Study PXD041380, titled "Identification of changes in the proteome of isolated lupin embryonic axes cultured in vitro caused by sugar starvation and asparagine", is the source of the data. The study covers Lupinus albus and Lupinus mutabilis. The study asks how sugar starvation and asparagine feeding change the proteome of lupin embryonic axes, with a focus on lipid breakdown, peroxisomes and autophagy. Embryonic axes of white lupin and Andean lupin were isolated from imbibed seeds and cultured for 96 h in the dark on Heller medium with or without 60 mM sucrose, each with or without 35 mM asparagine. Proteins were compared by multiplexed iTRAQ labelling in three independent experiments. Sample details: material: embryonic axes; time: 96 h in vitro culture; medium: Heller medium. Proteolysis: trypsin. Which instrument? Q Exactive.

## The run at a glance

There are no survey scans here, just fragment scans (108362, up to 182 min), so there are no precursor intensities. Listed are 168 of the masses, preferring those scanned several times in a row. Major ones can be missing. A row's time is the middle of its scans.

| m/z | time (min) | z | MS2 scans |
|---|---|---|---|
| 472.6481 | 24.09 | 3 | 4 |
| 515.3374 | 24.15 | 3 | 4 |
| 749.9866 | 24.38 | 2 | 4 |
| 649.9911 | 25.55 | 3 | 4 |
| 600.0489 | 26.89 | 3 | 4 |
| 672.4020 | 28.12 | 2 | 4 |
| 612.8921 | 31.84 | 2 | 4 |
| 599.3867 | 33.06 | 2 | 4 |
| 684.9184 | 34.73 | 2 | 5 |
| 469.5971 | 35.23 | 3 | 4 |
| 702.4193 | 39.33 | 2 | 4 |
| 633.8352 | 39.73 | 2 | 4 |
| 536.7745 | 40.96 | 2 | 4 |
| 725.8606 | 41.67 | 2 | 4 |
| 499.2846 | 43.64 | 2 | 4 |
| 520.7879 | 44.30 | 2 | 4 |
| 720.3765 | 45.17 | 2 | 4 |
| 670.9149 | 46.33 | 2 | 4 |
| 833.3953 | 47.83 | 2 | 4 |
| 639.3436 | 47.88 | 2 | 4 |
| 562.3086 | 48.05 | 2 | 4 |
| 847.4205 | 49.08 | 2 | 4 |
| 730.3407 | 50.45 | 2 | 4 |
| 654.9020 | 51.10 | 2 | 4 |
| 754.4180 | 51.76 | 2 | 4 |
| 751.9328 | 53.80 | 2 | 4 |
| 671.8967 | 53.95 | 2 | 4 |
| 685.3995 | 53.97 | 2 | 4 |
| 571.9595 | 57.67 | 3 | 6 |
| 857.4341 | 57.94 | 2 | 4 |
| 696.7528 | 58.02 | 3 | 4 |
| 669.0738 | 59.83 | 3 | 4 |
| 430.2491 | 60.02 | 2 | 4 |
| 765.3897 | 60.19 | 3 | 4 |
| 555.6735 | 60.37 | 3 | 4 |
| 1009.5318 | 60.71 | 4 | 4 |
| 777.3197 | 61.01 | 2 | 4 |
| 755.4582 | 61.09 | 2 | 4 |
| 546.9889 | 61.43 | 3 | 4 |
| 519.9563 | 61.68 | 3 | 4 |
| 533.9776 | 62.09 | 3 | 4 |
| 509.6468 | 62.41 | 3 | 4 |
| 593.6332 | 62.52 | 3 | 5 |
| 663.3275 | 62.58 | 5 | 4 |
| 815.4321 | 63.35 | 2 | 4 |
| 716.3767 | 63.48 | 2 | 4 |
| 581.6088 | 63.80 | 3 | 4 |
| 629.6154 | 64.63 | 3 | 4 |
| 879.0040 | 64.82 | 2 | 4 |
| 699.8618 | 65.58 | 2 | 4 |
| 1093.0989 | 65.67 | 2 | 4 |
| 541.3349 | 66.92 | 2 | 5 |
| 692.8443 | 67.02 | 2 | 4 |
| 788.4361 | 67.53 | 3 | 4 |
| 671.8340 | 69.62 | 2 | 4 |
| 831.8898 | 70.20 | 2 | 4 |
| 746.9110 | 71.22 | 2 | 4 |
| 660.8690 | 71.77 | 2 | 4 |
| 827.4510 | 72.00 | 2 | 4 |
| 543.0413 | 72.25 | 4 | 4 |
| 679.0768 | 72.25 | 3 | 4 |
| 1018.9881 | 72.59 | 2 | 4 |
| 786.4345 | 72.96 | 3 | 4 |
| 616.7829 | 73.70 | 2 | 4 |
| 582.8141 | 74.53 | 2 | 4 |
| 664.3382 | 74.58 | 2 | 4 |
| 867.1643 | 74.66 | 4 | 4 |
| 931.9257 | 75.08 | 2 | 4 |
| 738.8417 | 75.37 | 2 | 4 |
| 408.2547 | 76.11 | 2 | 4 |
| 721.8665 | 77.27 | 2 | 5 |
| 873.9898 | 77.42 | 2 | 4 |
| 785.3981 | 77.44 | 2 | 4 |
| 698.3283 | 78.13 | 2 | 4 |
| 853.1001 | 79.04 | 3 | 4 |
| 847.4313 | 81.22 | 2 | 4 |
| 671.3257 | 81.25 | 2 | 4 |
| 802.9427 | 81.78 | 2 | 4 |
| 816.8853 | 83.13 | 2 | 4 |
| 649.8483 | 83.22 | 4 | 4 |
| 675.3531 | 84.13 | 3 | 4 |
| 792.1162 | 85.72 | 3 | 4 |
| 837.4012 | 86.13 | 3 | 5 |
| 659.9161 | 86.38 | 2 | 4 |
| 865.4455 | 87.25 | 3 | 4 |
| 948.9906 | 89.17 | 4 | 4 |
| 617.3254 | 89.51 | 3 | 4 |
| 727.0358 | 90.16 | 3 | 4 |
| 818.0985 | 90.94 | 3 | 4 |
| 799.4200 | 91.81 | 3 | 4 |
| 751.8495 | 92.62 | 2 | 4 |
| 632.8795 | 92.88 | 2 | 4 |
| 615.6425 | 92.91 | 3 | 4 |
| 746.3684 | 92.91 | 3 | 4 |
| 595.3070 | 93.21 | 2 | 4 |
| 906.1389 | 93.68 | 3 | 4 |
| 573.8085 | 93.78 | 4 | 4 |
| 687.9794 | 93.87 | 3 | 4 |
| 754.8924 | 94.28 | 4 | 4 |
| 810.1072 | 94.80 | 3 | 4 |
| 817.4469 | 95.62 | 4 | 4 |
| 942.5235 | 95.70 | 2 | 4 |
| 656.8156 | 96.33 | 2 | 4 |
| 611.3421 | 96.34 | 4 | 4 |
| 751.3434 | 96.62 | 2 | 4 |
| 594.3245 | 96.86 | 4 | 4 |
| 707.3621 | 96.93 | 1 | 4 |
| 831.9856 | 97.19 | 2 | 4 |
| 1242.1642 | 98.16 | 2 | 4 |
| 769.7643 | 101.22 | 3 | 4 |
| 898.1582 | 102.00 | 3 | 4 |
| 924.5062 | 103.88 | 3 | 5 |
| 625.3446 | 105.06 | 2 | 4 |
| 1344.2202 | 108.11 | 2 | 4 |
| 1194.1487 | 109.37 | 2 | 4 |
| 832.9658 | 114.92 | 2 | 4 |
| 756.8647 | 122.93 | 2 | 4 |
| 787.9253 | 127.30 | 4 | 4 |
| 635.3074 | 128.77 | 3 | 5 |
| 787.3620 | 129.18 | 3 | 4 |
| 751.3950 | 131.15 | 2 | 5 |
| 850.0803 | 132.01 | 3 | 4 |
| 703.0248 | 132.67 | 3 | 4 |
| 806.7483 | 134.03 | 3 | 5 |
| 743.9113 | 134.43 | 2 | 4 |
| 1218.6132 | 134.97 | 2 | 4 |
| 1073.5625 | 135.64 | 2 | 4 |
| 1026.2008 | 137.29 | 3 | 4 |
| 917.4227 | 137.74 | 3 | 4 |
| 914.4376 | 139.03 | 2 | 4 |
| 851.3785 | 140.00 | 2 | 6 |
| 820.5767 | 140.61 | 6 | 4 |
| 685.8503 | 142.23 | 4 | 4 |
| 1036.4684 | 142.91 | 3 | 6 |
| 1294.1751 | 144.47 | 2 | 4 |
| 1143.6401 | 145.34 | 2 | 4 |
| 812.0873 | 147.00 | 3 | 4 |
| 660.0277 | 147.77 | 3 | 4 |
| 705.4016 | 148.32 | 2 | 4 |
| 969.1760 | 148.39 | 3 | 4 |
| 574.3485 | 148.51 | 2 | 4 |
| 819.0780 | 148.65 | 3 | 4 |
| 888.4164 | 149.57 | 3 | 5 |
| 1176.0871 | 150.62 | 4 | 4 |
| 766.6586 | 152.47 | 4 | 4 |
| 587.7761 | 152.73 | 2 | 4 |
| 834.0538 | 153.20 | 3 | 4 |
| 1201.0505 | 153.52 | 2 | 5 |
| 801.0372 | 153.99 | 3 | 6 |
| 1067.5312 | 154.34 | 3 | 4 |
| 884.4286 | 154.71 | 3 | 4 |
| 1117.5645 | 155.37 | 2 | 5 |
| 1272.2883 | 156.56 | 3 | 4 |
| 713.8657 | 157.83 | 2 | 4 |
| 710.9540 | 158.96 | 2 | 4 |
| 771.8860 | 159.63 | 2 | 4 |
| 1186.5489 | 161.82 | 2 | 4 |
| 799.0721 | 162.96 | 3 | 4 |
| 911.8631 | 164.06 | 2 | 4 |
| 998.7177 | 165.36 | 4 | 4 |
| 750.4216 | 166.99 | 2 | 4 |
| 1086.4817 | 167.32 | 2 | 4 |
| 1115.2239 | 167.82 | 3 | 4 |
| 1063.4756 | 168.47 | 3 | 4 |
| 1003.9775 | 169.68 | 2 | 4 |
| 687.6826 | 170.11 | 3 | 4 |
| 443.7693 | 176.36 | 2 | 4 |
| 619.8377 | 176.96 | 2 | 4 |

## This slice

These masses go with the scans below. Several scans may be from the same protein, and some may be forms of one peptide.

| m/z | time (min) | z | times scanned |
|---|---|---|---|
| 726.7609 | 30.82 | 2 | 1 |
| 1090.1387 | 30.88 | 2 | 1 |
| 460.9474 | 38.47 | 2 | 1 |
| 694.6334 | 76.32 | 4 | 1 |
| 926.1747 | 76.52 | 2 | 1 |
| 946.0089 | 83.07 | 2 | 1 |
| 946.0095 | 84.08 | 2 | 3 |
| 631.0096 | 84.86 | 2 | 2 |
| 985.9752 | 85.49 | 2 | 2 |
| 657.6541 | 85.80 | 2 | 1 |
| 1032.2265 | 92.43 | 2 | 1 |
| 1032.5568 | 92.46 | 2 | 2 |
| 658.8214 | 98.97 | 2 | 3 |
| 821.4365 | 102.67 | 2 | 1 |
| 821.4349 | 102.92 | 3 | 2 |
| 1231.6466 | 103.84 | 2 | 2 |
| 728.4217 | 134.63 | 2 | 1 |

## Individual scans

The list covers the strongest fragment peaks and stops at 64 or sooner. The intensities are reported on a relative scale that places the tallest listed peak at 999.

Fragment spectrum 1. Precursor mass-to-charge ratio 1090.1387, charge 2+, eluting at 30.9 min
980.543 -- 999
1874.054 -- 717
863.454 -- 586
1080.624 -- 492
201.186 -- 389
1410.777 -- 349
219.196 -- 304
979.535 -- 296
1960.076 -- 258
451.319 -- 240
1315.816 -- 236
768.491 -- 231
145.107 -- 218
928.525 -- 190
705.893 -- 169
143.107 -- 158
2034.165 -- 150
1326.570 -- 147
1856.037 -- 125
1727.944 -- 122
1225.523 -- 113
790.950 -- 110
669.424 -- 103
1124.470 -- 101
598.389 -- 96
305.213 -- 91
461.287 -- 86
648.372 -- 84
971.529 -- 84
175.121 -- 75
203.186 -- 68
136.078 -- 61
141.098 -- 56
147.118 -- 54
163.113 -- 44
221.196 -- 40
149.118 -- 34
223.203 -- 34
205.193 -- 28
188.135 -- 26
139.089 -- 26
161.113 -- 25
Annotation:
y1+ +K[iTRAQ8plex]	451.319
y2+ +F	598.389
y3+ +A	669.424
y4+ +V	768.491
y6+ +K[iTRAQ8plex]D	1315.816
b5+	863.454
b6++ +K[iTRAQ8plex]	648.372
b7+ +D	1410.777
b7++	705.893
b9++ +VA	790.950
b10+ +F	1727.944
precursor-H2O++	1080.624
whole tag	305.213
Plausible peptides:
- [iTRAQ8plex]-RDTGEK[iTRAQ8plex]DVAFK[iTRAQ8plex] at M+1 [99%]
Protein: mannitol dehydrogenase (Lalb_Chr16g0381541, A0A6A4P5N3, Lupinus albus)

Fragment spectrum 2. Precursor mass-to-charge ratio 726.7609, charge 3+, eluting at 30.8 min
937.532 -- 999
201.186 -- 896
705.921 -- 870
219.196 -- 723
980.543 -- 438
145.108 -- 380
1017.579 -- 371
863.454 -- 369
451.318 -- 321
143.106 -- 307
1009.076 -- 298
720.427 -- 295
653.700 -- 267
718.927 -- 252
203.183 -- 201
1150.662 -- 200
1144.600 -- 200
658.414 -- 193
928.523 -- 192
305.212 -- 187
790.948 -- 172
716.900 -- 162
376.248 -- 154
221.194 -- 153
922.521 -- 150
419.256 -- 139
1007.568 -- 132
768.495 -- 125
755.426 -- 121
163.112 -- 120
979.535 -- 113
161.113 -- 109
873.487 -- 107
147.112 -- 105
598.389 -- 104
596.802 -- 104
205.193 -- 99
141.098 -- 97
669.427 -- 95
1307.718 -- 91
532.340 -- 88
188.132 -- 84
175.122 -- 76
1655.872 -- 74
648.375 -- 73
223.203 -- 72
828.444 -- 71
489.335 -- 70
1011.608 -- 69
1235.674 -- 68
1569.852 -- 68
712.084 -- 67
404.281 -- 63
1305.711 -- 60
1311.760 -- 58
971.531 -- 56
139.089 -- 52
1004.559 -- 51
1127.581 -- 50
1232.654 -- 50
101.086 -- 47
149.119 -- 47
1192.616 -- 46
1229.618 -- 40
Annotation:
y1+ +K[iTRAQ8plex]	451.318
y2+ +F	598.389
y3+ +A	669.427
y4+ +V	768.495
y6++ +K[iTRAQ8plex]D	658.414
b5+	863.454
b6++ +K[iTRAQ8plex]	648.375
b8++ +DV	755.426
b9++ +A	790.948
whole tag	305.212
Plausible peptides:
- [iTRAQ8plex]-RDTGEK[iTRAQ8plex]DVAFK[iTRAQ8plex] [90%]
Protein: mannitol dehydrogenase (Lalb_Chr16g0381541, A0A6A4P5N3, Lupinus albus)

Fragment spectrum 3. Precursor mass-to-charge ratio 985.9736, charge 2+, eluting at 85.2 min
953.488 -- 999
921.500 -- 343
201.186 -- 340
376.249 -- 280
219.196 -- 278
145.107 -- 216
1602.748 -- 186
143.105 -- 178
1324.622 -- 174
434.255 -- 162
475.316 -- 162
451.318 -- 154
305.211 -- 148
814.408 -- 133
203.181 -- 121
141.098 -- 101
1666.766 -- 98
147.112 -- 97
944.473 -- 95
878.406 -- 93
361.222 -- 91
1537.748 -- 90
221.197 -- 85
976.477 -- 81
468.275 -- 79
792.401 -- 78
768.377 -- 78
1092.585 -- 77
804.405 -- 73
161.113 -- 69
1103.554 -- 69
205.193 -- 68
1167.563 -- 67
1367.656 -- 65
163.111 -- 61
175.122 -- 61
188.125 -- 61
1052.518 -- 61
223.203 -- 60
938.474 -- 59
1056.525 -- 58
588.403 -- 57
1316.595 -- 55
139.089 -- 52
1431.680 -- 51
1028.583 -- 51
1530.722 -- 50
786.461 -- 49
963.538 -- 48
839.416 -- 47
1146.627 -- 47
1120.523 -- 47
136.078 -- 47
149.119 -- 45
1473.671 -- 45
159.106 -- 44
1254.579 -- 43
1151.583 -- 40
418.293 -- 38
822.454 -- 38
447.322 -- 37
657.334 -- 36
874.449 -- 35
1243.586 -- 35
Annotation:
y1+ +K[iTRAQ8plex]	451.318
y3+ +C[Methylthio]G	657.334
y4+ +F	804.405
b1+ +[iTRAQ8plex]-E	434.255
b4+ +TQE	792.401
b6+ +M[Oxidation]L	1052.518
b7+ +D	1167.563
b7-CH4SO+	1103.554
whole tag	305.211
Plausible peptides:
- [iTRAQ8plex]-ETQEM[Oxidation]LDFC[Methylthio]GK[iTRAQ8plex] [90%]
Protein: a variant or close relative of mannitol dehydrogenase (Lalb_Chr16g0381541, A0A6A4P5N3, Lupinus albus)

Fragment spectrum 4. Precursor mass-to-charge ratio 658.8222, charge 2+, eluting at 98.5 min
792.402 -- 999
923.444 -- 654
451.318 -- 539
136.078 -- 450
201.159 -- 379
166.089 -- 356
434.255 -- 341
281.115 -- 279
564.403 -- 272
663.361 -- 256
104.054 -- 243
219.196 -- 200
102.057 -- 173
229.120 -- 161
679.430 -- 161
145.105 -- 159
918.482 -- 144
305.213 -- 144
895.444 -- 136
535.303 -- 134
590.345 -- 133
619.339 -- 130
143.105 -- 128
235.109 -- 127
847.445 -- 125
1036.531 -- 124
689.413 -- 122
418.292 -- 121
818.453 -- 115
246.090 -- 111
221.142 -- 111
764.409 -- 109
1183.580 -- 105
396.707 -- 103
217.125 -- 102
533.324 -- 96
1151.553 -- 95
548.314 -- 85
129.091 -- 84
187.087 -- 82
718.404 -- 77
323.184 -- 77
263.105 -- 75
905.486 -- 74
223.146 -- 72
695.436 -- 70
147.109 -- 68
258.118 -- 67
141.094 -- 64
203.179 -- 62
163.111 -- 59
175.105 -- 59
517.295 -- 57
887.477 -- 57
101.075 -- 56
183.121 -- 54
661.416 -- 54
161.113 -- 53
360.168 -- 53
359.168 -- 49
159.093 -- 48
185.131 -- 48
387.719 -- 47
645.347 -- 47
Annotation:
y1+ +F	166.089
y2+ +D	281.115
b1+ +[iTRAQ8plex]-E	434.255
b2+ +T	535.303
b3+ +Q	663.361
b4+ +E	792.402
b5+ +M	923.444
b6+ +I	1036.531
b7+ +D	1151.553
y2-H2O+	263.105
b2-H2O+	517.295
b3-H2O+	645.347
a4+	764.409
a5+	895.444
imm M	104.054
whole tag	305.213
Plausible peptides:
- [iTRAQ8plex]-ETQEMIDF [65%]
- [iTRAQ8plex]-ETQEMLDF [35%]
Protein: mannitol dehydrogenase (Lalb_Chr16g0381541, A0A6A4P5N3, Lupinus albus)

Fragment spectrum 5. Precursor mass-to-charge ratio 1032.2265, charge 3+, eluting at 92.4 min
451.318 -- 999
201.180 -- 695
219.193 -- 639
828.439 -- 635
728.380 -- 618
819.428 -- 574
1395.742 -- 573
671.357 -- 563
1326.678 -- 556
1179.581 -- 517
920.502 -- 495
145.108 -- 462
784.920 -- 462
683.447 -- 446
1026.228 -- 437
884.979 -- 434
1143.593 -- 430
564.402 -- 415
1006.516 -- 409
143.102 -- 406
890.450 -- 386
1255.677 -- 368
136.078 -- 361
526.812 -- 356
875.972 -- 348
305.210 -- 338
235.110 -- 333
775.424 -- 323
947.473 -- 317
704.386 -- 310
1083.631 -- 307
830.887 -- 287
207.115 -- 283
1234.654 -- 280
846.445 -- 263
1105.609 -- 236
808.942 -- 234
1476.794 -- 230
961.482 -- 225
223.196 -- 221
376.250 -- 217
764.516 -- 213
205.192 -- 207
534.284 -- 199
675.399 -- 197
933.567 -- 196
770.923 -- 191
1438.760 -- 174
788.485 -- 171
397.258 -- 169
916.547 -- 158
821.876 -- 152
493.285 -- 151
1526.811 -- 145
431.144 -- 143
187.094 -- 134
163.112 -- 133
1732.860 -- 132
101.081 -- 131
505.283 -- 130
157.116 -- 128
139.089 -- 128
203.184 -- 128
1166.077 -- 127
Annotation:
y1+ +K[iTRAQ8plex]	451.318
y2+ +I	564.402
y4+ +TV	764.516
y7+ +GFD	1083.631
y9+ +GD	1255.677
b1+ +[iTRAQ8plex]-A	376.250
b4++ +EK[iTRAQ8plex]D	526.812
b7++ +SSD	671.357
b8++ +N	728.380
b9++ +L	784.920
b10++ +S	828.439
b11++ +L	884.979
b12++ +A	920.502
b14++ +GD	1006.516
b17++ +GFD	1166.077
b10-H2O++	819.428
b11-H2O++	875.972
precursor-H2O+++	1026.228
whole tag	305.210
Plausible peptides:
- [iTRAQ8plex]-AEK[iTRAQ8plex]DSSDNLSLAGDGFDTVIK[iTRAQ8plex] [99%]
Protein: Peroxidase (Lalb_Chr05g0226011, A0A6A5MHH2, Lupinus albus)

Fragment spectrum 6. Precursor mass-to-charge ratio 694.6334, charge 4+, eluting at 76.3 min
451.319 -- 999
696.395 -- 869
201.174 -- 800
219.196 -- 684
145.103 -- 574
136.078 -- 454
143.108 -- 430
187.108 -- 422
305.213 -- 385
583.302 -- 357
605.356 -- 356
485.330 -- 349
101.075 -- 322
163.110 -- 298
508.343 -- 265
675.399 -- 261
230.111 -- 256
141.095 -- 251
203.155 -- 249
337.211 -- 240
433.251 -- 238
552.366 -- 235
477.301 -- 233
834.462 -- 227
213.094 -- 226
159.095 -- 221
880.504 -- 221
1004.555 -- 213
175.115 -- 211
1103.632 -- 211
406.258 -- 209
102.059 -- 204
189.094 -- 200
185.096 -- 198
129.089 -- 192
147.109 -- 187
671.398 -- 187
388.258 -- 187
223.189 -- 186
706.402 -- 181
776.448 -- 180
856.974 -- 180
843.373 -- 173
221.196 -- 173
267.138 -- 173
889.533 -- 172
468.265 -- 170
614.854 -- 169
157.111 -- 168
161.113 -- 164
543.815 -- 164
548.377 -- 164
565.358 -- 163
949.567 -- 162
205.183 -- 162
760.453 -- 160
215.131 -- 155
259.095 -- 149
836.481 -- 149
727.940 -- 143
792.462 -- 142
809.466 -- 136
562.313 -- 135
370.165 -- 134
Annotation:
y1+ +K[iTRAQ8plex]	451.319
y4+ +QQ[Deamidated]Q	836.481
y5+ +L	949.567
y6++ +H	543.815
y8++ +AA	614.854
y9++ +L	671.398
y10++ +L	727.940
y11++ +E	792.462
y12++ +E	856.974
b1+ +[iTRAQ8plex]-T	406.258
b2+ +A	477.301
b3+ +Q	605.356
b4+ +T	706.402
b5+ +Q	834.462
whole tag	305.213
Plausible peptides:
- [iTRAQ8plex]-TAQTQTQEELLAAHLQQ[Deamidated]QK[iTRAQ8plex] [35%]
- [iTRAQ8plex]-TAQTQTQEELLAAHLQQQ[Deamidated]K[iTRAQ8plex] [35%]
- [iTRAQ8plex]-TAQTQTQEELLAAHLQ[Deamidated]QQK[iTRAQ8plex] [25%]
Protein: Putative nascent polypeptide-associated complex subunit alpha (Lalb_Chr06g0173721, A0A6A4QG84, Lupinus albus)

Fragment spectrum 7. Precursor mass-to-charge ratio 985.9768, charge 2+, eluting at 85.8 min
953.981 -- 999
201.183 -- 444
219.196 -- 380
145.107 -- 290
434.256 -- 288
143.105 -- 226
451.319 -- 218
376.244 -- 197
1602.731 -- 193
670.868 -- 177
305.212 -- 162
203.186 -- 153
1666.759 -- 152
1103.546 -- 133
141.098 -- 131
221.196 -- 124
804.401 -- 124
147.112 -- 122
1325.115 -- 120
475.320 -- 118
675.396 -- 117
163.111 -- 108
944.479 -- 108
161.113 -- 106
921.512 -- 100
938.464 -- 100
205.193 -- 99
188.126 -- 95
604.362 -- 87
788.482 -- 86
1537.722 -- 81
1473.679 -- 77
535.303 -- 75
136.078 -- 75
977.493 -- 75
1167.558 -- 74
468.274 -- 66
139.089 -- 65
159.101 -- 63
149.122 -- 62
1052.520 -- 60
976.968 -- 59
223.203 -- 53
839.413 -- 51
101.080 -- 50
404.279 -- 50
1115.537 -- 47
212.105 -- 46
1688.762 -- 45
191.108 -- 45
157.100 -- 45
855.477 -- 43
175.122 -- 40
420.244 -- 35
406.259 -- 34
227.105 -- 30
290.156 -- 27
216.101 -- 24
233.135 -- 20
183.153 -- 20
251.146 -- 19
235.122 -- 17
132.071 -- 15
The same precursor as scan 3. The peaks in common include scan 3's b1+, b6+, b7+, y1+ and y4+.
Annotation:
y1+ +K[iTRAQ8plex]	451.319
y4+ +FC[Methylthio]G	804.401
y10+	1537.722
b1+ +[iTRAQ8plex]-E	434.256
b2+ +T	535.303
b6+	1052.520
b7+ +D	1167.558
b7-CH4SO+	1103.546
a1+	406.259
precursor-CH4SO++	953.981
precursor-H2O++	976.968
whole tag	305.212
Plausible peptides:
- [iTRAQ8plex]-ETQEM[Oxidation]LDFC[Methylthio]GK[iTRAQ8plex] [90%]
Protein: a variant or close relative of mannitol dehydrogenase (Lalb_Chr16g0381541, A0A6A4P5N3, Lupinus albus)

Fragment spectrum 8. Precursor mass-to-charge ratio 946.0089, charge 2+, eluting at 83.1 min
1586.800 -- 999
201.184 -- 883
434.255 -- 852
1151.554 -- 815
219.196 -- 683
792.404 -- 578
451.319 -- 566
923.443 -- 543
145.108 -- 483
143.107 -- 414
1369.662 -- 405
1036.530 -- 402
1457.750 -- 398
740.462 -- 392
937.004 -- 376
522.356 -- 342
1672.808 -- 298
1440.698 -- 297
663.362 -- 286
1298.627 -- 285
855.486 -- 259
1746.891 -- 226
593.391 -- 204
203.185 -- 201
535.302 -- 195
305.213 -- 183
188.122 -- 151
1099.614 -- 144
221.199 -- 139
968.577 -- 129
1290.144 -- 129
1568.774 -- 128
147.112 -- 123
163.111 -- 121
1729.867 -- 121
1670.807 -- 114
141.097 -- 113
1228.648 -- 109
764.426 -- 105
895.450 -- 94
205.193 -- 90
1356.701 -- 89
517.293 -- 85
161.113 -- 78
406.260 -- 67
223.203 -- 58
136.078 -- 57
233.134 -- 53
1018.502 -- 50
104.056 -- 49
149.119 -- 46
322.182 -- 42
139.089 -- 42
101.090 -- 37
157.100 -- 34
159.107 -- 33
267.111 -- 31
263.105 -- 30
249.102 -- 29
Annotation:
y1+ +K[iTRAQ8plex]	451.319
y2+ +A	522.356
y3+ +A	593.391
y4+ +F	740.462
y5+ +D	855.486
y6+ +I	968.577
y7+ +M	1099.614
y8+ +E	1228.648
y9+ +Q	1356.701
y10+ +T	1457.750
b1+ +[iTRAQ8plex]-E	434.255
b2+ +T	535.302
b3+ +Q	663.362
b4+ +E	792.404
b5+ +M	923.443
b6+ +I	1036.530
b7+ +D	1151.554
b8+ +F	1298.627
b9+ +A	1369.662
b10+ +A	1440.698
b2-H2O+	517.293
a1+	406.260
a5+	895.450
precursor-H2O++	937.004
DF internal	263.105
whole tag	305.213
Plausible peptides:
- [iTRAQ8plex]-ETQEMIDFAAK[iTRAQ8plex] [90%]
- [iTRAQ8plex]-ETQEMLDFAAK[iTRAQ8plex] [10%]
Protein: mannitol dehydrogenase (Lalb_Chr16g0381541, A0A6A4P5N3, Lupinus albus)

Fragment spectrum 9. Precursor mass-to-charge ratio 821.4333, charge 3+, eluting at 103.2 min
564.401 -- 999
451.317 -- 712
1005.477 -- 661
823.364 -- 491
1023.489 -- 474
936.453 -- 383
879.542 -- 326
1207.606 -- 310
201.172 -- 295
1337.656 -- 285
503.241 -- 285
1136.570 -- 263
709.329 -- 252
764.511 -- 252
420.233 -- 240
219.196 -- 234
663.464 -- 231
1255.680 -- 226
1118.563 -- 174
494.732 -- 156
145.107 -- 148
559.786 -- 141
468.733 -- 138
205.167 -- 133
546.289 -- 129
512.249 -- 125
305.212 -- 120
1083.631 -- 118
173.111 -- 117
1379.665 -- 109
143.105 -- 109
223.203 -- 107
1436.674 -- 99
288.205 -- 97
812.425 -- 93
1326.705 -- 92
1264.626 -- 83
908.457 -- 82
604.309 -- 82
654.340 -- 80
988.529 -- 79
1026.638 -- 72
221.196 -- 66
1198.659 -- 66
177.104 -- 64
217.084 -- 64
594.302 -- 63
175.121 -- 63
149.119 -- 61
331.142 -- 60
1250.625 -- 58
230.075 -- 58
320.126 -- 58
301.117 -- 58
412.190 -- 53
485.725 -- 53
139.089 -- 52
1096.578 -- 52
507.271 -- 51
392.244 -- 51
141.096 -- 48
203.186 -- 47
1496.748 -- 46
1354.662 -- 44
Relative to scan 5, this peptide measures about 632.38 Da lighter. Shared peaks include that scan's y1+, y2+, y4+, y7+ and y9+.
Annotation:
y1+ +K[iTRAQ8plex]	451.317
y2+ +I	564.401
y3+ +V	663.464
y4+ +T	764.511
y5+ +D	879.542
y7+ +GF	1083.631
y8+ +D	1198.659
y9+ +G	1255.680
y10+ +A	1326.705
b2+ +[iTRAQ8plex]-DS	507.271
b3+ +S	594.302
b4+ +D	709.329
b5+ +N	823.364
b6+ +L	936.453
b7+ +S	1023.489
b8+ +L	1136.570
b9+ +A	1207.606
b10+ +G	1264.626
b11+ +D	1379.665
b12+ +G	1436.674
b7-H2O+	1005.477
b8-H2O+	1118.563
a1+	392.244
a6+	908.457
DN internal	230.075
whole tag	305.212
Plausible peptides:
- [iTRAQ8plex]-DSSDNLSLAGDGFDTVIK[iTRAQ8plex] [99%]
Protein: Peroxidase (Lalb_Chr05g0226011, A0A6A5MHH2, Lupinus albus)

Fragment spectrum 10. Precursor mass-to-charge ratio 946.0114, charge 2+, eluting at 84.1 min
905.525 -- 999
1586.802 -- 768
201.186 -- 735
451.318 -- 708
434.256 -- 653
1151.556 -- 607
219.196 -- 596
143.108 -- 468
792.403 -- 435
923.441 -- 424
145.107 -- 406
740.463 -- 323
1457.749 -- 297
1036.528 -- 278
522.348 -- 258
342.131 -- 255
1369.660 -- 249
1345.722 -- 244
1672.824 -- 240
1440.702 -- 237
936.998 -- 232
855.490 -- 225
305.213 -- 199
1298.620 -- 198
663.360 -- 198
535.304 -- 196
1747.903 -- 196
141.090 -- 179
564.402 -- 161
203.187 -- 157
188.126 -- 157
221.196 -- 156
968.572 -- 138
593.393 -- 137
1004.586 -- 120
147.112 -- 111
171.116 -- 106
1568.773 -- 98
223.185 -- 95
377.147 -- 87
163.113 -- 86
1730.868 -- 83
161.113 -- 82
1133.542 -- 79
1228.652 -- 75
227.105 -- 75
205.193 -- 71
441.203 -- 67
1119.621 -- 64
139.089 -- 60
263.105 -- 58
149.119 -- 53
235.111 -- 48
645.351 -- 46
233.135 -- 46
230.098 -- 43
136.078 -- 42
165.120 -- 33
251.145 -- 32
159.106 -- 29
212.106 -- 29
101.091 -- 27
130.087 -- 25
Same precursor as scan 8. The peaks in common include scan 8's y1+, y2+, y3+, y4+, y5+, y6+, y8+ and y10+.
Annotation:
y1+ +K[iTRAQ8plex]	451.318
y2+ +A	522.348
y3+ +A	593.393
y4+ +F	740.463
y5+ +D	855.490
y6+ +I	968.572
y8+ +EM	1228.652
y10+ +TQ	1457.749
b1+ +[iTRAQ8plex]-E	434.256
b2+ +T	535.304
b3+ +Q	663.360
b4+ +E	792.403
b5+ +M	923.441
b6+ +I	1036.528
b7+ +D	1151.556
b8+ +F	1298.620
b9+ +A	1369.660
b10+ +A	1440.702
b3-H2O+	645.351
b7-H2O+	1133.542
precursor-H2O++	936.998
DF internal	263.105
whole tag	305.213
Plausible peptides:
- [iTRAQ8plex]-ETQEMIDFAAK[iTRAQ8plex] [90%]
- [iTRAQ8plex]-ETQEMLDFAAK[iTRAQ8plex] [10%]
Protein: mannitol dehydrogenase (Lalb_Chr16g0381541, A0A6A4P5N3, Lupinus albus)

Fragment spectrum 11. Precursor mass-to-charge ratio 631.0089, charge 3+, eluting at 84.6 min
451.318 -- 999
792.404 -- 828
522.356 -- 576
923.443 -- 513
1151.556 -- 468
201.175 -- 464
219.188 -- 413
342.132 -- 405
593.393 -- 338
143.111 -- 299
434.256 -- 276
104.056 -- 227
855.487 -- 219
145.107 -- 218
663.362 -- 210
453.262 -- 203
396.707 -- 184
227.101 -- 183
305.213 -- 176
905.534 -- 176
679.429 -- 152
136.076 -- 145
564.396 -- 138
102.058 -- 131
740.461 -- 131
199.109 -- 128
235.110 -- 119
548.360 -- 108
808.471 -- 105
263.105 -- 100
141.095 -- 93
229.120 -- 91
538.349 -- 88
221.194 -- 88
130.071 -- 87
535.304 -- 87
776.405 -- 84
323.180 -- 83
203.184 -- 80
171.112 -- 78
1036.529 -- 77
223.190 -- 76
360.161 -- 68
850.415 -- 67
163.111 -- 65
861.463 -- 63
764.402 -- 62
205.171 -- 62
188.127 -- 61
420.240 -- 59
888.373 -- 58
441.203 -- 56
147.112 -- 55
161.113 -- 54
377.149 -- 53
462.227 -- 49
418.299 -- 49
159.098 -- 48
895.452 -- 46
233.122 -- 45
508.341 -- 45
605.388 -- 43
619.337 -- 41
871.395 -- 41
Same neutral mass as scan 8, in a different charge state, but 2 min later. The peaks in common include that scan's b5+, b6+, b7+, y1+, y2+, y3+, y4+ and y5+.
Annotation:
y1+ +K[iTRAQ8plex]	451.318
y2+ +A	522.356
y3+ +A	593.393
y4+ +F	740.461
y5+ +D	855.487
b1+ +[iTRAQ8plex]-E	434.256
b2+ +T	535.304
b3+ +Q	663.362
b4+ +E	792.404
b5+ +M	923.443
b6+ +I	1036.529
b7+ +D	1151.556
a5+	895.452
ID internal	229.120
DF internal	263.105
MID internal	360.161
whole tag	305.213
Plausible peptides:
- [iTRAQ8plex]-ETQEMIDFAAK[iTRAQ8plex] [90%]
- [iTRAQ8plex]-ETQEMLDFAAK[iTRAQ8plex] [10%]
Protein: mannitol dehydrogenase (Lalb_Chr16g0381541, A0A6A4P5N3, Lupinus albus)

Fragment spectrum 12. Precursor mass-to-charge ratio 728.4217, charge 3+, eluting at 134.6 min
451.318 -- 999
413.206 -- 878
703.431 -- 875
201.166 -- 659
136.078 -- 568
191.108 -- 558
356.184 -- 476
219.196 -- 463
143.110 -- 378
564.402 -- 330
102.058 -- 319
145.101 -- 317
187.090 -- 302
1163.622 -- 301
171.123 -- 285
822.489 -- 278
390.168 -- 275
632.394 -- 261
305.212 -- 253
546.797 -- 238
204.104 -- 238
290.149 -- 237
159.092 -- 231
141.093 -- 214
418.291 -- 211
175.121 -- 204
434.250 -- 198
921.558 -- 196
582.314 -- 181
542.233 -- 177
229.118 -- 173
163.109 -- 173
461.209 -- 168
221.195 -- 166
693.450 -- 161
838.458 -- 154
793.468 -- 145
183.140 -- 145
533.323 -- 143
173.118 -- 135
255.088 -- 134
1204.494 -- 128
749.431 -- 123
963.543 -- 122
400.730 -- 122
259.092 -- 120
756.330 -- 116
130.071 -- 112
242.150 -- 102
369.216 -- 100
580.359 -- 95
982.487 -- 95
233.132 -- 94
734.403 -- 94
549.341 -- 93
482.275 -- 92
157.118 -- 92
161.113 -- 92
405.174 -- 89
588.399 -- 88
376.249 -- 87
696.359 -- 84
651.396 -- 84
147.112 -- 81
Annotation:
y1+ +K[iTRAQ8plex]	451.318
y2+ +L	564.402
y3+ +E	693.450
y4+ +E	822.489
y5+ +V	921.558
b1+ +[iTRAQ8plex]-E	434.250
b2+ +V	533.323
b3+ +V	632.394
b4+ +A	703.431
b6+ +PY	963.543
b8+ +EA	1163.622
PYE internal	390.168
imm Y	136.078
whole tag	305.212
Plausible peptides:
- [iTRAQ8plex]-EVVAPYEAVVEELK[iTRAQ8plex] [99%]
Protein: Uncharacterized protein (Lalb_Chr20g0115101, A0A6A5NBJ7, Lupinus albus)

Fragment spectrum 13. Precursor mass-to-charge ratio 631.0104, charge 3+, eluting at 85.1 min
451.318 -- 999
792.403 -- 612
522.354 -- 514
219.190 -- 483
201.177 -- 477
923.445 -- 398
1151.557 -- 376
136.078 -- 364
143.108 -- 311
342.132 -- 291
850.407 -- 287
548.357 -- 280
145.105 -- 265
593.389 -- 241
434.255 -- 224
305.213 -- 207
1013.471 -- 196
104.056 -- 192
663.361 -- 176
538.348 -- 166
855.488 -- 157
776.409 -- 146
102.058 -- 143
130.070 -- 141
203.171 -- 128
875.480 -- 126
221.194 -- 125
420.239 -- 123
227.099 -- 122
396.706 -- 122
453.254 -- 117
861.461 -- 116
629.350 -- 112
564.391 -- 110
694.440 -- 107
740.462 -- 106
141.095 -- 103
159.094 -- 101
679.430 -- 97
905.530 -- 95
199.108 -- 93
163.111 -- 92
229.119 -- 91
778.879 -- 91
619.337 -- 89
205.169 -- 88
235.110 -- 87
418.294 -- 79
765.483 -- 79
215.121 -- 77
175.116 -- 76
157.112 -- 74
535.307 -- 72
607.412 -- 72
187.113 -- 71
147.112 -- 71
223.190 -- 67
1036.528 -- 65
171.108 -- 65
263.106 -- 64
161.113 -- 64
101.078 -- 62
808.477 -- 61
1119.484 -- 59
Same neutral mass as scan 10, in a different charge state. Recurring here: that scan's b5+, b6+, b7+, y1+, y2+, y3+, y4+ and y5+.
Annotation:
y1+ +K[iTRAQ8plex]	451.318
y2+ +A	522.354
y3+ +A	593.389
y4+ +F	740.462
y5+ +D	855.488
b1+ +[iTRAQ8plex]-E	434.255
b2+ +T	535.307
b3+ +Q	663.361
b4+ +E	792.403
b5+ +M	923.445
b6+ +I	1036.528
b7+ +D	1151.557
whole tag	305.213
Plausible peptides:
- [iTRAQ8plex]-ETQEMIDFAAK[iTRAQ8plex] [90%]
- [iTRAQ8plex]-ETQEMLDFAAK[iTRAQ8plex] [10%]
Protein: mannitol dehydrogenase (Lalb_Chr16g0381541, A0A6A4P5N3, Lupinus albus)

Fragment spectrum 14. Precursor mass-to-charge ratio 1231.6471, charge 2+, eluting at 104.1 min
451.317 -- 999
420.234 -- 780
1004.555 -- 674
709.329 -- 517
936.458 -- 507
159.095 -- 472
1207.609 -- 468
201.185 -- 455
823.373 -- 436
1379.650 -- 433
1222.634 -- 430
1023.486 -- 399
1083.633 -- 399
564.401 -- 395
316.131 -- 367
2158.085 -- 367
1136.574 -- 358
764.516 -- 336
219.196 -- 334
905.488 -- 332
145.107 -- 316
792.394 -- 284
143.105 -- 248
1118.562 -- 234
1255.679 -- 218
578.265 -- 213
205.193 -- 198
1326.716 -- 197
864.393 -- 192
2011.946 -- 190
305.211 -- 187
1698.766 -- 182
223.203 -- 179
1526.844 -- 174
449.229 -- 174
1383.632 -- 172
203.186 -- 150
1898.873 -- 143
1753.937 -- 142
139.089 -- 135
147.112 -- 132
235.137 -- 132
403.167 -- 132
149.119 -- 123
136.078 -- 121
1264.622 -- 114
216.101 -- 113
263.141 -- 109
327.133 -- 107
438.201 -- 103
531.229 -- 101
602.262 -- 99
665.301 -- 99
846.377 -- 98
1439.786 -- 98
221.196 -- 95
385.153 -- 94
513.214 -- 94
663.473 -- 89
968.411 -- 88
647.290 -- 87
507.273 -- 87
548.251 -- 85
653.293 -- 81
The same neutral mass as scan 9, at another charge. The peaks in common include that scan's b11+, y1+, y2+, y3+, y4+, y7+, y9+ and y10+.
Annotation:
y1+ +K[iTRAQ8plex]	451.317
y2+ +I	564.401
y3+ +V	663.473
y4+ +T	764.516
y7+ +GFD	1083.633
y9+ +GD	1255.679
y10+ +A	1326.716
y11+ +L	1439.786
y12+ +S	1526.844
y14+ +NL	1753.937
b1+ +[iTRAQ8plex]-D	420.234
b2+ +S	507.273
b4+ +SD	709.329
b5+ +N	823.373
b6+ +L	936.458
b7+ +S	1023.486
b8+ +L	1136.574
b9+ +A	1207.609
b10+ +G	1264.622
b11+ +D	1379.650
b14+ +GFD	1698.766
b16+ +TV	1898.873
b17+ +I	2011.946
b8-H2O+	1118.562
precursor-H2O++	1222.634
whole tag	305.211
Plausible peptides:
- [iTRAQ8plex]-DSSDNLSLAGDGFDTVIK[iTRAQ8plex] [99%]
Protein: Peroxidase (Lalb_Chr05g0226011, A0A6A5MHH2, Lupinus albus)

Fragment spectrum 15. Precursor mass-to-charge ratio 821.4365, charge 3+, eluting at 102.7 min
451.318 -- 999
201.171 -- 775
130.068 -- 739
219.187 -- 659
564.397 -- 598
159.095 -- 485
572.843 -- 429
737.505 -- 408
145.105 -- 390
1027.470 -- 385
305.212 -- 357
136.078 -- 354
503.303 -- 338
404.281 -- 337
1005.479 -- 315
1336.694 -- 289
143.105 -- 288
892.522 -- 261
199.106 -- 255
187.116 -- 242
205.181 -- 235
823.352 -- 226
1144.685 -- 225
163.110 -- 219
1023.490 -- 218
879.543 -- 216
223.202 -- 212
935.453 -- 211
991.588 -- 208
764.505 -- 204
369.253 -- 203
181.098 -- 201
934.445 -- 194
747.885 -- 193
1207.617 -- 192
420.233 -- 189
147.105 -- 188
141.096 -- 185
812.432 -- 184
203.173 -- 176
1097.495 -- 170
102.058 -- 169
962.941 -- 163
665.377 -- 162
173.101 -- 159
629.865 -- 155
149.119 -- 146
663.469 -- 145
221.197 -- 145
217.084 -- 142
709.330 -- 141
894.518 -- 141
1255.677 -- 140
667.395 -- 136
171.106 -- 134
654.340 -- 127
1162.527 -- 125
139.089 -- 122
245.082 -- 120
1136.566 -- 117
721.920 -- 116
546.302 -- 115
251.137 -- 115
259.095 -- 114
The same neutral mass as scan 14, at another charge. Recurring here: that scan's b7+, b8+, b9+, y1+, y2+, y3+, y4+ and y9+.
Annotation:
y1+ +K[iTRAQ8plex]	451.318
y2+ +I	564.397
y3+ +V	663.469
y4+ +T	764.505
y5+ +D	879.543
y9+	1255.677
b1+ +[iTRAQ8plex]-D	420.233
b4+ +SSD	709.330
b7+ +NLS	1023.490
b8+ +L	1136.566
b9+ +A	1207.617
b7-H2O+	1005.479
whole tag	305.212
Plausible peptides:
- [iTRAQ8plex]-DSSDNLSLAGDGFDTVIK[iTRAQ8plex] [99%]
Protein: Peroxidase (Lalb_Chr05g0226011, A0A6A5MHH2, Lupinus albus)

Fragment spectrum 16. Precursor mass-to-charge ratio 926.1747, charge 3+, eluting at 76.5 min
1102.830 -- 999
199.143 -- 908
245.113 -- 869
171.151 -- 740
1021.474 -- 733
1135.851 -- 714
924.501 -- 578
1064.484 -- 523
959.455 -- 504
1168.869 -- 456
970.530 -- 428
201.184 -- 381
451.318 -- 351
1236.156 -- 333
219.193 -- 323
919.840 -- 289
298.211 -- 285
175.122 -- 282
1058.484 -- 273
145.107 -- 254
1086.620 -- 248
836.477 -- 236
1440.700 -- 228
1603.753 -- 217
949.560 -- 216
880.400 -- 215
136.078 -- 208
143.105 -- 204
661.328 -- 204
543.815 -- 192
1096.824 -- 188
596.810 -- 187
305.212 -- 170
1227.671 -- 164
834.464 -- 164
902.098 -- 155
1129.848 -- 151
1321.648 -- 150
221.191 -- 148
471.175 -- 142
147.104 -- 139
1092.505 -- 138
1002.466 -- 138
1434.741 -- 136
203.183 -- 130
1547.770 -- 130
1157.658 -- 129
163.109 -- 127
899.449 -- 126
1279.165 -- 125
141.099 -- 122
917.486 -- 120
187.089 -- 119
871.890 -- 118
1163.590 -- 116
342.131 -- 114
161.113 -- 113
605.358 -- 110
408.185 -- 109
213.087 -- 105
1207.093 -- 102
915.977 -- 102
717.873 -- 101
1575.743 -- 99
Annotation:
y1+ +K[iTRAQ8plex]	451.318
y4+ +QQ[Deamidated]Q	836.477
y5+ +L	949.560
y6+ +H	1086.620
y6++	543.815
y7+ +A	1157.658
b3+ +[iTRAQ8plex]-TAQ	605.358
b5+ +TQ	834.464
b9+	1321.648
b10+ +L	1434.741
b15++	970.530
b6-H2O+	917.486
precursor-H2O+++	919.840
whole tag	305.212
Plausible peptides:
- [iTRAQ8plex]-TAQTQTQEELLAAHLQQ[Deamidated]QK[iTRAQ8plex] at M+1 [20%]
- [iTRAQ8plex]-TAQTQTQEELLAAHLQ[Deamidated]QQK[iTRAQ8plex] at M+1 [15%]
Protein: Putative nascent polypeptide-associated complex subunit alpha (Lalb_Chr06g0173721, A0A6A4QG84, Lupinus albus), if the peptide is right

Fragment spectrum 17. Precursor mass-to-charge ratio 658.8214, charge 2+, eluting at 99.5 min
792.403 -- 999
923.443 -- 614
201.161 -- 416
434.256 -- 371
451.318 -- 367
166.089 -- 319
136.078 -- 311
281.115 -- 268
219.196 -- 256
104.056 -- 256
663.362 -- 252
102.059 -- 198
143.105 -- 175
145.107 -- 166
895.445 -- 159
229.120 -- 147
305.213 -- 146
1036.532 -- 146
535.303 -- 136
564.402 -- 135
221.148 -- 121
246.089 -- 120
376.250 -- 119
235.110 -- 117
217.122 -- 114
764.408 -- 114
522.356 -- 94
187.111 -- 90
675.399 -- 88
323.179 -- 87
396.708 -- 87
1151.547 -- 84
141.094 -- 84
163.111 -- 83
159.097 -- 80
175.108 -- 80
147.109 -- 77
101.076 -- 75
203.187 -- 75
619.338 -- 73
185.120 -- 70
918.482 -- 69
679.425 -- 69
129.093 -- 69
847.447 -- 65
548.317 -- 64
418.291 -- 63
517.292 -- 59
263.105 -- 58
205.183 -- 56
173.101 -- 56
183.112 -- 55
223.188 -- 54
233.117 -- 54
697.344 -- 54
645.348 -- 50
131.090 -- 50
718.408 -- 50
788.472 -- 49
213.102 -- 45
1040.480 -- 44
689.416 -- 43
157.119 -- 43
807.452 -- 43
Relative to scan 8, this peptide measures about 574.38 Da lighter. Shared peaks include that scan's b1+, b2+, b3+, b4+, b5+, b6+ and b7+. Shifted by that mass: scan 8's y4+ to 166.089 (y1+ here), y5+ to 281.115 (y2+ here).
Annotation:
y1+ +F	166.089
y2+ +D	281.115
b1+ +[iTRAQ8plex]-E	434.256
b2+ +T	535.303
b3+ +Q	663.362
b4+ +E	792.403
b5+ +M	923.443
b6+ +I	1036.532
b7+ +D	1151.547
y2-H2O+	263.105
b2-H2O+	517.292
b3-H2O+	645.348
a4+	764.408
a5+	895.445
whole tag	305.213
Plausible peptides:
- [iTRAQ8plex]-ETQEMIDF [65%]
- [iTRAQ8plex]-ETQEMLDF [35%]
Protein: mannitol dehydrogenase (Lalb_Chr16g0381541, A0A6A4P5N3, Lupinus albus)

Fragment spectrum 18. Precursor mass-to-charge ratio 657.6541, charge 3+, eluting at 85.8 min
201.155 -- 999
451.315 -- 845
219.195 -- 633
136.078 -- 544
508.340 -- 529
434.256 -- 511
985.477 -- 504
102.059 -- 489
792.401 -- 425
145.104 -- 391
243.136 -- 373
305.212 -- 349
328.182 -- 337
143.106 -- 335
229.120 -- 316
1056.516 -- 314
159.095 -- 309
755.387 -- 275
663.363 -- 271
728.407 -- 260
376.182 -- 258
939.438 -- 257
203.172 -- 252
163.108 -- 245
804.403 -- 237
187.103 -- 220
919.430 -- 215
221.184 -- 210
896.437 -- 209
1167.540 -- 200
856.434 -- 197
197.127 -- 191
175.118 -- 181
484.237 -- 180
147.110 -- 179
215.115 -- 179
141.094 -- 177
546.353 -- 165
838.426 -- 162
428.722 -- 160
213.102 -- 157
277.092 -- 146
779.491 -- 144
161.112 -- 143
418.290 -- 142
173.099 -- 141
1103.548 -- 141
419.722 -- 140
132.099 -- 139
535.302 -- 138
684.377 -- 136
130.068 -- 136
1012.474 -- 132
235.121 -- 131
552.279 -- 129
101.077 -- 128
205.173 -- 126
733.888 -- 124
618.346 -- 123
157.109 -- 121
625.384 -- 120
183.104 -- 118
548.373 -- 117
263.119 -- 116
The same neutral mass as scan 7, at another charge and at about the same time. The peaks in common include scan 7's b1+, b2+, b7+, y1+ and y4+.
Annotation:
y1+ +K[iTRAQ8plex]	451.315
y2+ +G	508.340
y4+ +FC[Methylthio]	804.403
y5+ +D	919.430
b1+ +[iTRAQ8plex]-E	434.256
b2+ +T	535.302
b3+ +Q	663.363
b4+ +E	792.401
b5+ +M[Oxidation]	939.438
b7+ +LD	1167.540
b7-CH4SO+	1103.548
whole tag	305.212
Plausible peptides:
- [iTRAQ8plex]-ETQEM[Oxidation]LDFC[Methylthio]GK[iTRAQ8plex] [99%]
Protein: a variant or close relative of mannitol dehydrogenase (Lalb_Chr16g0381541, A0A6A4P5N3, Lupinus albus)

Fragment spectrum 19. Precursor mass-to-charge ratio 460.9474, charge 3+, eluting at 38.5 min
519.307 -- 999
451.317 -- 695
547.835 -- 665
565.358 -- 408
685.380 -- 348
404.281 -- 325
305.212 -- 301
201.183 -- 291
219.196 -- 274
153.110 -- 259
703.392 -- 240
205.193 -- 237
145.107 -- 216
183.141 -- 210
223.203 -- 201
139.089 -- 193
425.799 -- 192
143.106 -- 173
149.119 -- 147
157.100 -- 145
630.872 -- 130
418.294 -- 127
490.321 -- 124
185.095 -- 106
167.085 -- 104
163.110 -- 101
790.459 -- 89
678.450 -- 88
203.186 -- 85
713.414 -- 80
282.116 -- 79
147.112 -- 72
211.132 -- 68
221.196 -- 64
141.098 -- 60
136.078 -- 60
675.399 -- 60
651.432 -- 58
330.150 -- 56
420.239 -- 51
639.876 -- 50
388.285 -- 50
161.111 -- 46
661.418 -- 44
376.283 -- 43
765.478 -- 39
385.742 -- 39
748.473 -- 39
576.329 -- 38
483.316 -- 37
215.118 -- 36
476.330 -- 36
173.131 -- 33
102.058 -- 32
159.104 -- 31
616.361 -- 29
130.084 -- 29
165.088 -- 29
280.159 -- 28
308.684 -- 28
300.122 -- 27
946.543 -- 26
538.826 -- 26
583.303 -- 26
Annotation:
y1+ +K[iTRAQ8plex]	451.317
y2+ +N	565.358
y3+ +L	678.450
y4+ +S	765.478
b1+ +[iTRAQ8plex]-V	404.281
b2+ +D	519.307
b3+ +P	616.361
b4+ +S	703.392
y3-NH3+	661.418
b4-H2O+	685.380
a1+	376.283
a4+	675.399
whole tag	305.212
Plausible peptides:
- [iTRAQ8plex]-VDPSLNK[iTRAQ8plex] [99%]
Protein: Peroxidase (Lalb_Chr05g0226011, A0A6A5MHH2, Lupinus albus)

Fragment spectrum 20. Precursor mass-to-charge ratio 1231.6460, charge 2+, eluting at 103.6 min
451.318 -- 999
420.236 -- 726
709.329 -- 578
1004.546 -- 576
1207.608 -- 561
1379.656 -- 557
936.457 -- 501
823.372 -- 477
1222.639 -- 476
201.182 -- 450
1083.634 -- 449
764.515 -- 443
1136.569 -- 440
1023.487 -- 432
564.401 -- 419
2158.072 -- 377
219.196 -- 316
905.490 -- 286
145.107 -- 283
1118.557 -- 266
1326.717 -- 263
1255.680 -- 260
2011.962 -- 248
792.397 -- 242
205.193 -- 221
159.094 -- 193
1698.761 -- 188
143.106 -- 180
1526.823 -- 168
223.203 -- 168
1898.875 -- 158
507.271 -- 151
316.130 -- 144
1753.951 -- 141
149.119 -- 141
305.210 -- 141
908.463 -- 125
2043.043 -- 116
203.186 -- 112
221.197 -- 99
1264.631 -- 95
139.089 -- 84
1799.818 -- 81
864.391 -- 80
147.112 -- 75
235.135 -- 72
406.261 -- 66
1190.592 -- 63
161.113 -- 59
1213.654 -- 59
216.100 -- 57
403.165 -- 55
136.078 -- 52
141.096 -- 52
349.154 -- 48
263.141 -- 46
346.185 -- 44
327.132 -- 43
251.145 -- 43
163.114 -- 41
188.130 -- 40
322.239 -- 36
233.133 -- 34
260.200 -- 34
The same neutral mass as scan 9, in a different charge state and at about the same time. Recurring here: that scan's b10+, b11+, y1+, y2+, y4+, y7+, y9+ and y10+.
Annotation:
y1+ +K[iTRAQ8plex]	451.318
y2+ +I	564.401
y4+ +TV	764.515
y7+ +GFD	1083.634
y9+ +GD	1255.680
y10+ +A	1326.717
y12+ +SL	1526.823
y14+ +NL	1753.951
y17+ +SSD	2043.043
b1+ +[iTRAQ8plex]-D	420.236
b2+ +S	507.271
b4+ +SD	709.329
b5+ +N	823.372
b6+ +L	936.457
b7+ +S	1023.487
b8+ +L	1136.569
b9+ +A	1207.608
b10+ +G	1264.631
b11+ +D	1379.656
b14+ +GFD	1698.761
b15+ +T	1799.818
b16+ +V	1898.875
b17+ +I	2011.962
b8-H2O+	1118.557
a6+	908.463
precursor-H2O++	1222.639
whole tag	305.210
Plausible peptides:
- [iTRAQ8plex]-DSSDNLSLAGDGFDTVIK[iTRAQ8plex] [99%]
Protein: Peroxidase (Lalb_Chr05g0226011, A0A6A5MHH2, Lupinus albus)

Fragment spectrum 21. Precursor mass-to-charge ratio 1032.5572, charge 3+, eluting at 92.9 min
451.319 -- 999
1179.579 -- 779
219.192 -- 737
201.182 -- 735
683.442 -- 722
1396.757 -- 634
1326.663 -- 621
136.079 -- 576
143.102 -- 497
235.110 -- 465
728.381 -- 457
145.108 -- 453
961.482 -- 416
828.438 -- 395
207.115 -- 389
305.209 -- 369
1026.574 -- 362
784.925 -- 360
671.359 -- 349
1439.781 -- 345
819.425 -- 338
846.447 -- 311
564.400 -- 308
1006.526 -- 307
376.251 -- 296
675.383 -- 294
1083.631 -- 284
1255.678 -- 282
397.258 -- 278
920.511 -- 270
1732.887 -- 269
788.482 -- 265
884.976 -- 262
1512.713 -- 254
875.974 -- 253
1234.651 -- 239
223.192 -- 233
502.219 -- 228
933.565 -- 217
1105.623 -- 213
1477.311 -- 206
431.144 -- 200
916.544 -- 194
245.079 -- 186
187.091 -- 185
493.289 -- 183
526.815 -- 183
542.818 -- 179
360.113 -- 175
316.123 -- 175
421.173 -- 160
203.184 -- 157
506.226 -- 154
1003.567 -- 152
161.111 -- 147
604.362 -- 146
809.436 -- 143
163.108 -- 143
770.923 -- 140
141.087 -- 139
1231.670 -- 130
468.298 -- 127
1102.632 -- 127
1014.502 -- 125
Annotation:
y1+ +K[iTRAQ8plex]	451.319
y2+ +I	564.400
y7+	1083.631
y9+ +GD	1255.678
y11+ +LA	1439.781
b1+ +[iTRAQ8plex]-A	376.251
b4++ +EK[iTRAQ8plex]D	526.815
b7++ +SSD	671.359
b8++ +N	728.381
b9++ +L	784.925
b10++ +S	828.438
b11++ +L	884.976
b12++ +A	920.511
b14++ +GD	1006.526
b10-H2O++	819.425
b11-H2O++	875.974
GFDT internal	421.173
Plausible peptides:
- [iTRAQ8plex]-AEK[iTRAQ8plex]DSSDNLSLAGDGFDTVIK[iTRAQ8plex] at M+1 [99%]
Protein: Peroxidase (Lalb_Chr05g0226011, A0A6A5MHH2, Lupinus albus)

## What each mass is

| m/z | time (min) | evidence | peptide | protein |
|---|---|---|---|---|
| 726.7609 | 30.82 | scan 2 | [iTRAQ8plex]-RDTGEK[iTRAQ8plex]DVAFK[iTRAQ8plex] | mannitol dehydrogenase (A0A6A4P5N3) |
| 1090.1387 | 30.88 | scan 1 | [iTRAQ8plex]-RDTGEK[iTRAQ8plex]DVAFK[iTRAQ8plex] at M+1 | mannitol dehydrogenase (A0A6A4P5N3) |
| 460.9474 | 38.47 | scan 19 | [iTRAQ8plex]-VDPSLNK[iTRAQ8plex] | Peroxidase (A0A6A5MHH2) |
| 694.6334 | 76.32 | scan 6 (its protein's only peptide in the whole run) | [iTRAQ8plex]-TAQTQTQEELLAAHLQQ[Deamidated]QK[iTRAQ8plex] (site uncertain) | Putative nascent polypeptide-associated complex subunit alpha (A0A6A4QG84) (rests on one peptide) |
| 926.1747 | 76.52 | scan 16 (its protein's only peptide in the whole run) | [iTRAQ8plex]-TAQTQTQEELLAAHLQQ[Deamidated]QK[iTRAQ8plex] at M+1 (only a guess) | Putative nascent polypeptide-associated complex subunit alpha (A0A6A4QG84), if the peptide is right (rests on one peptide) |
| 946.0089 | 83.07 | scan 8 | [iTRAQ8plex]-ETQEMIDFAAK[iTRAQ8plex] | mannitol dehydrogenase (A0A6A4P5N3) |
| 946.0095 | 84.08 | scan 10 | [iTRAQ8plex]-ETQEMIDFAAK[iTRAQ8plex] | mannitol dehydrogenase (A0A6A4P5N3) |
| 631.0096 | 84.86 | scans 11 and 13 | [iTRAQ8plex]-ETQEMIDFAAK[iTRAQ8plex] | mannitol dehydrogenase (A0A6A4P5N3) |
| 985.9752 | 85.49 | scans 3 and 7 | [iTRAQ8plex]-ETQEM[Oxidation]LDFC[Methylthio]GK[iTRAQ8plex] | a variant or close relative of mannitol dehydrogenase (A0A6A4P5N3) |
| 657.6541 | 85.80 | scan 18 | [iTRAQ8plex]-ETQEM[Oxidation]LDFC[Methylthio]GK[iTRAQ8plex] | a variant or close relative of mannitol dehydrogenase (A0A6A4P5N3) |
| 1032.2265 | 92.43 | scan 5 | [iTRAQ8plex]-AEK[iTRAQ8plex]DSSDNLSLAGDGFDTVIK[iTRAQ8plex] | Peroxidase (A0A6A5MHH2) |
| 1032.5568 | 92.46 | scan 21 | [iTRAQ8plex]-AEK[iTRAQ8plex]DSSDNLSLAGDGFDTVIK[iTRAQ8plex] at M+1 | Peroxidase (A0A6A5MHH2) |
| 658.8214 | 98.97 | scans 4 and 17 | [iTRAQ8plex]-ETQEMIDF (I or L uncertain) | mannitol dehydrogenase (A0A6A4P5N3) |
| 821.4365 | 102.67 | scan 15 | [iTRAQ8plex]-DSSDNLSLAGDGFDTVIK[iTRAQ8plex] | Peroxidase (A0A6A5MHH2) |
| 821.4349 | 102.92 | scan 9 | [iTRAQ8plex]-DSSDNLSLAGDGFDTVIK[iTRAQ8plex] | Peroxidase (A0A6A5MHH2) |
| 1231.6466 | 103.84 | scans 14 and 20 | [iTRAQ8plex]-DSSDNLSLAGDGFDTVIK[iTRAQ8plex] | Peroxidase (A0A6A5MHH2) |
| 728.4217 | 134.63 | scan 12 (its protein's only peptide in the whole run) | [iTRAQ8plex]-EVVAPYEAVVEELK[iTRAQ8plex] | Uncharacterized protein (A0A6A5NBJ7) (rests on one peptide) |

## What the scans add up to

- Scans 1, 2, 3, 4, 7, 8, 10, 11, 13, 17 and 18: 4 peptides of mannitol dehydrogenase (Lalb_Chr16g0381541, A0A6A4P5N3, Lupinus albus) or of its close relatives.
- Scans 5, 9, 14, 15, 19, 20 and 21: 3 peptides of Peroxidase (Lalb_Chr05g0226011, A0A6A5MHH2, Lupinus albus). These scans cover residues 89-109 and 217-223 of its 325 residues.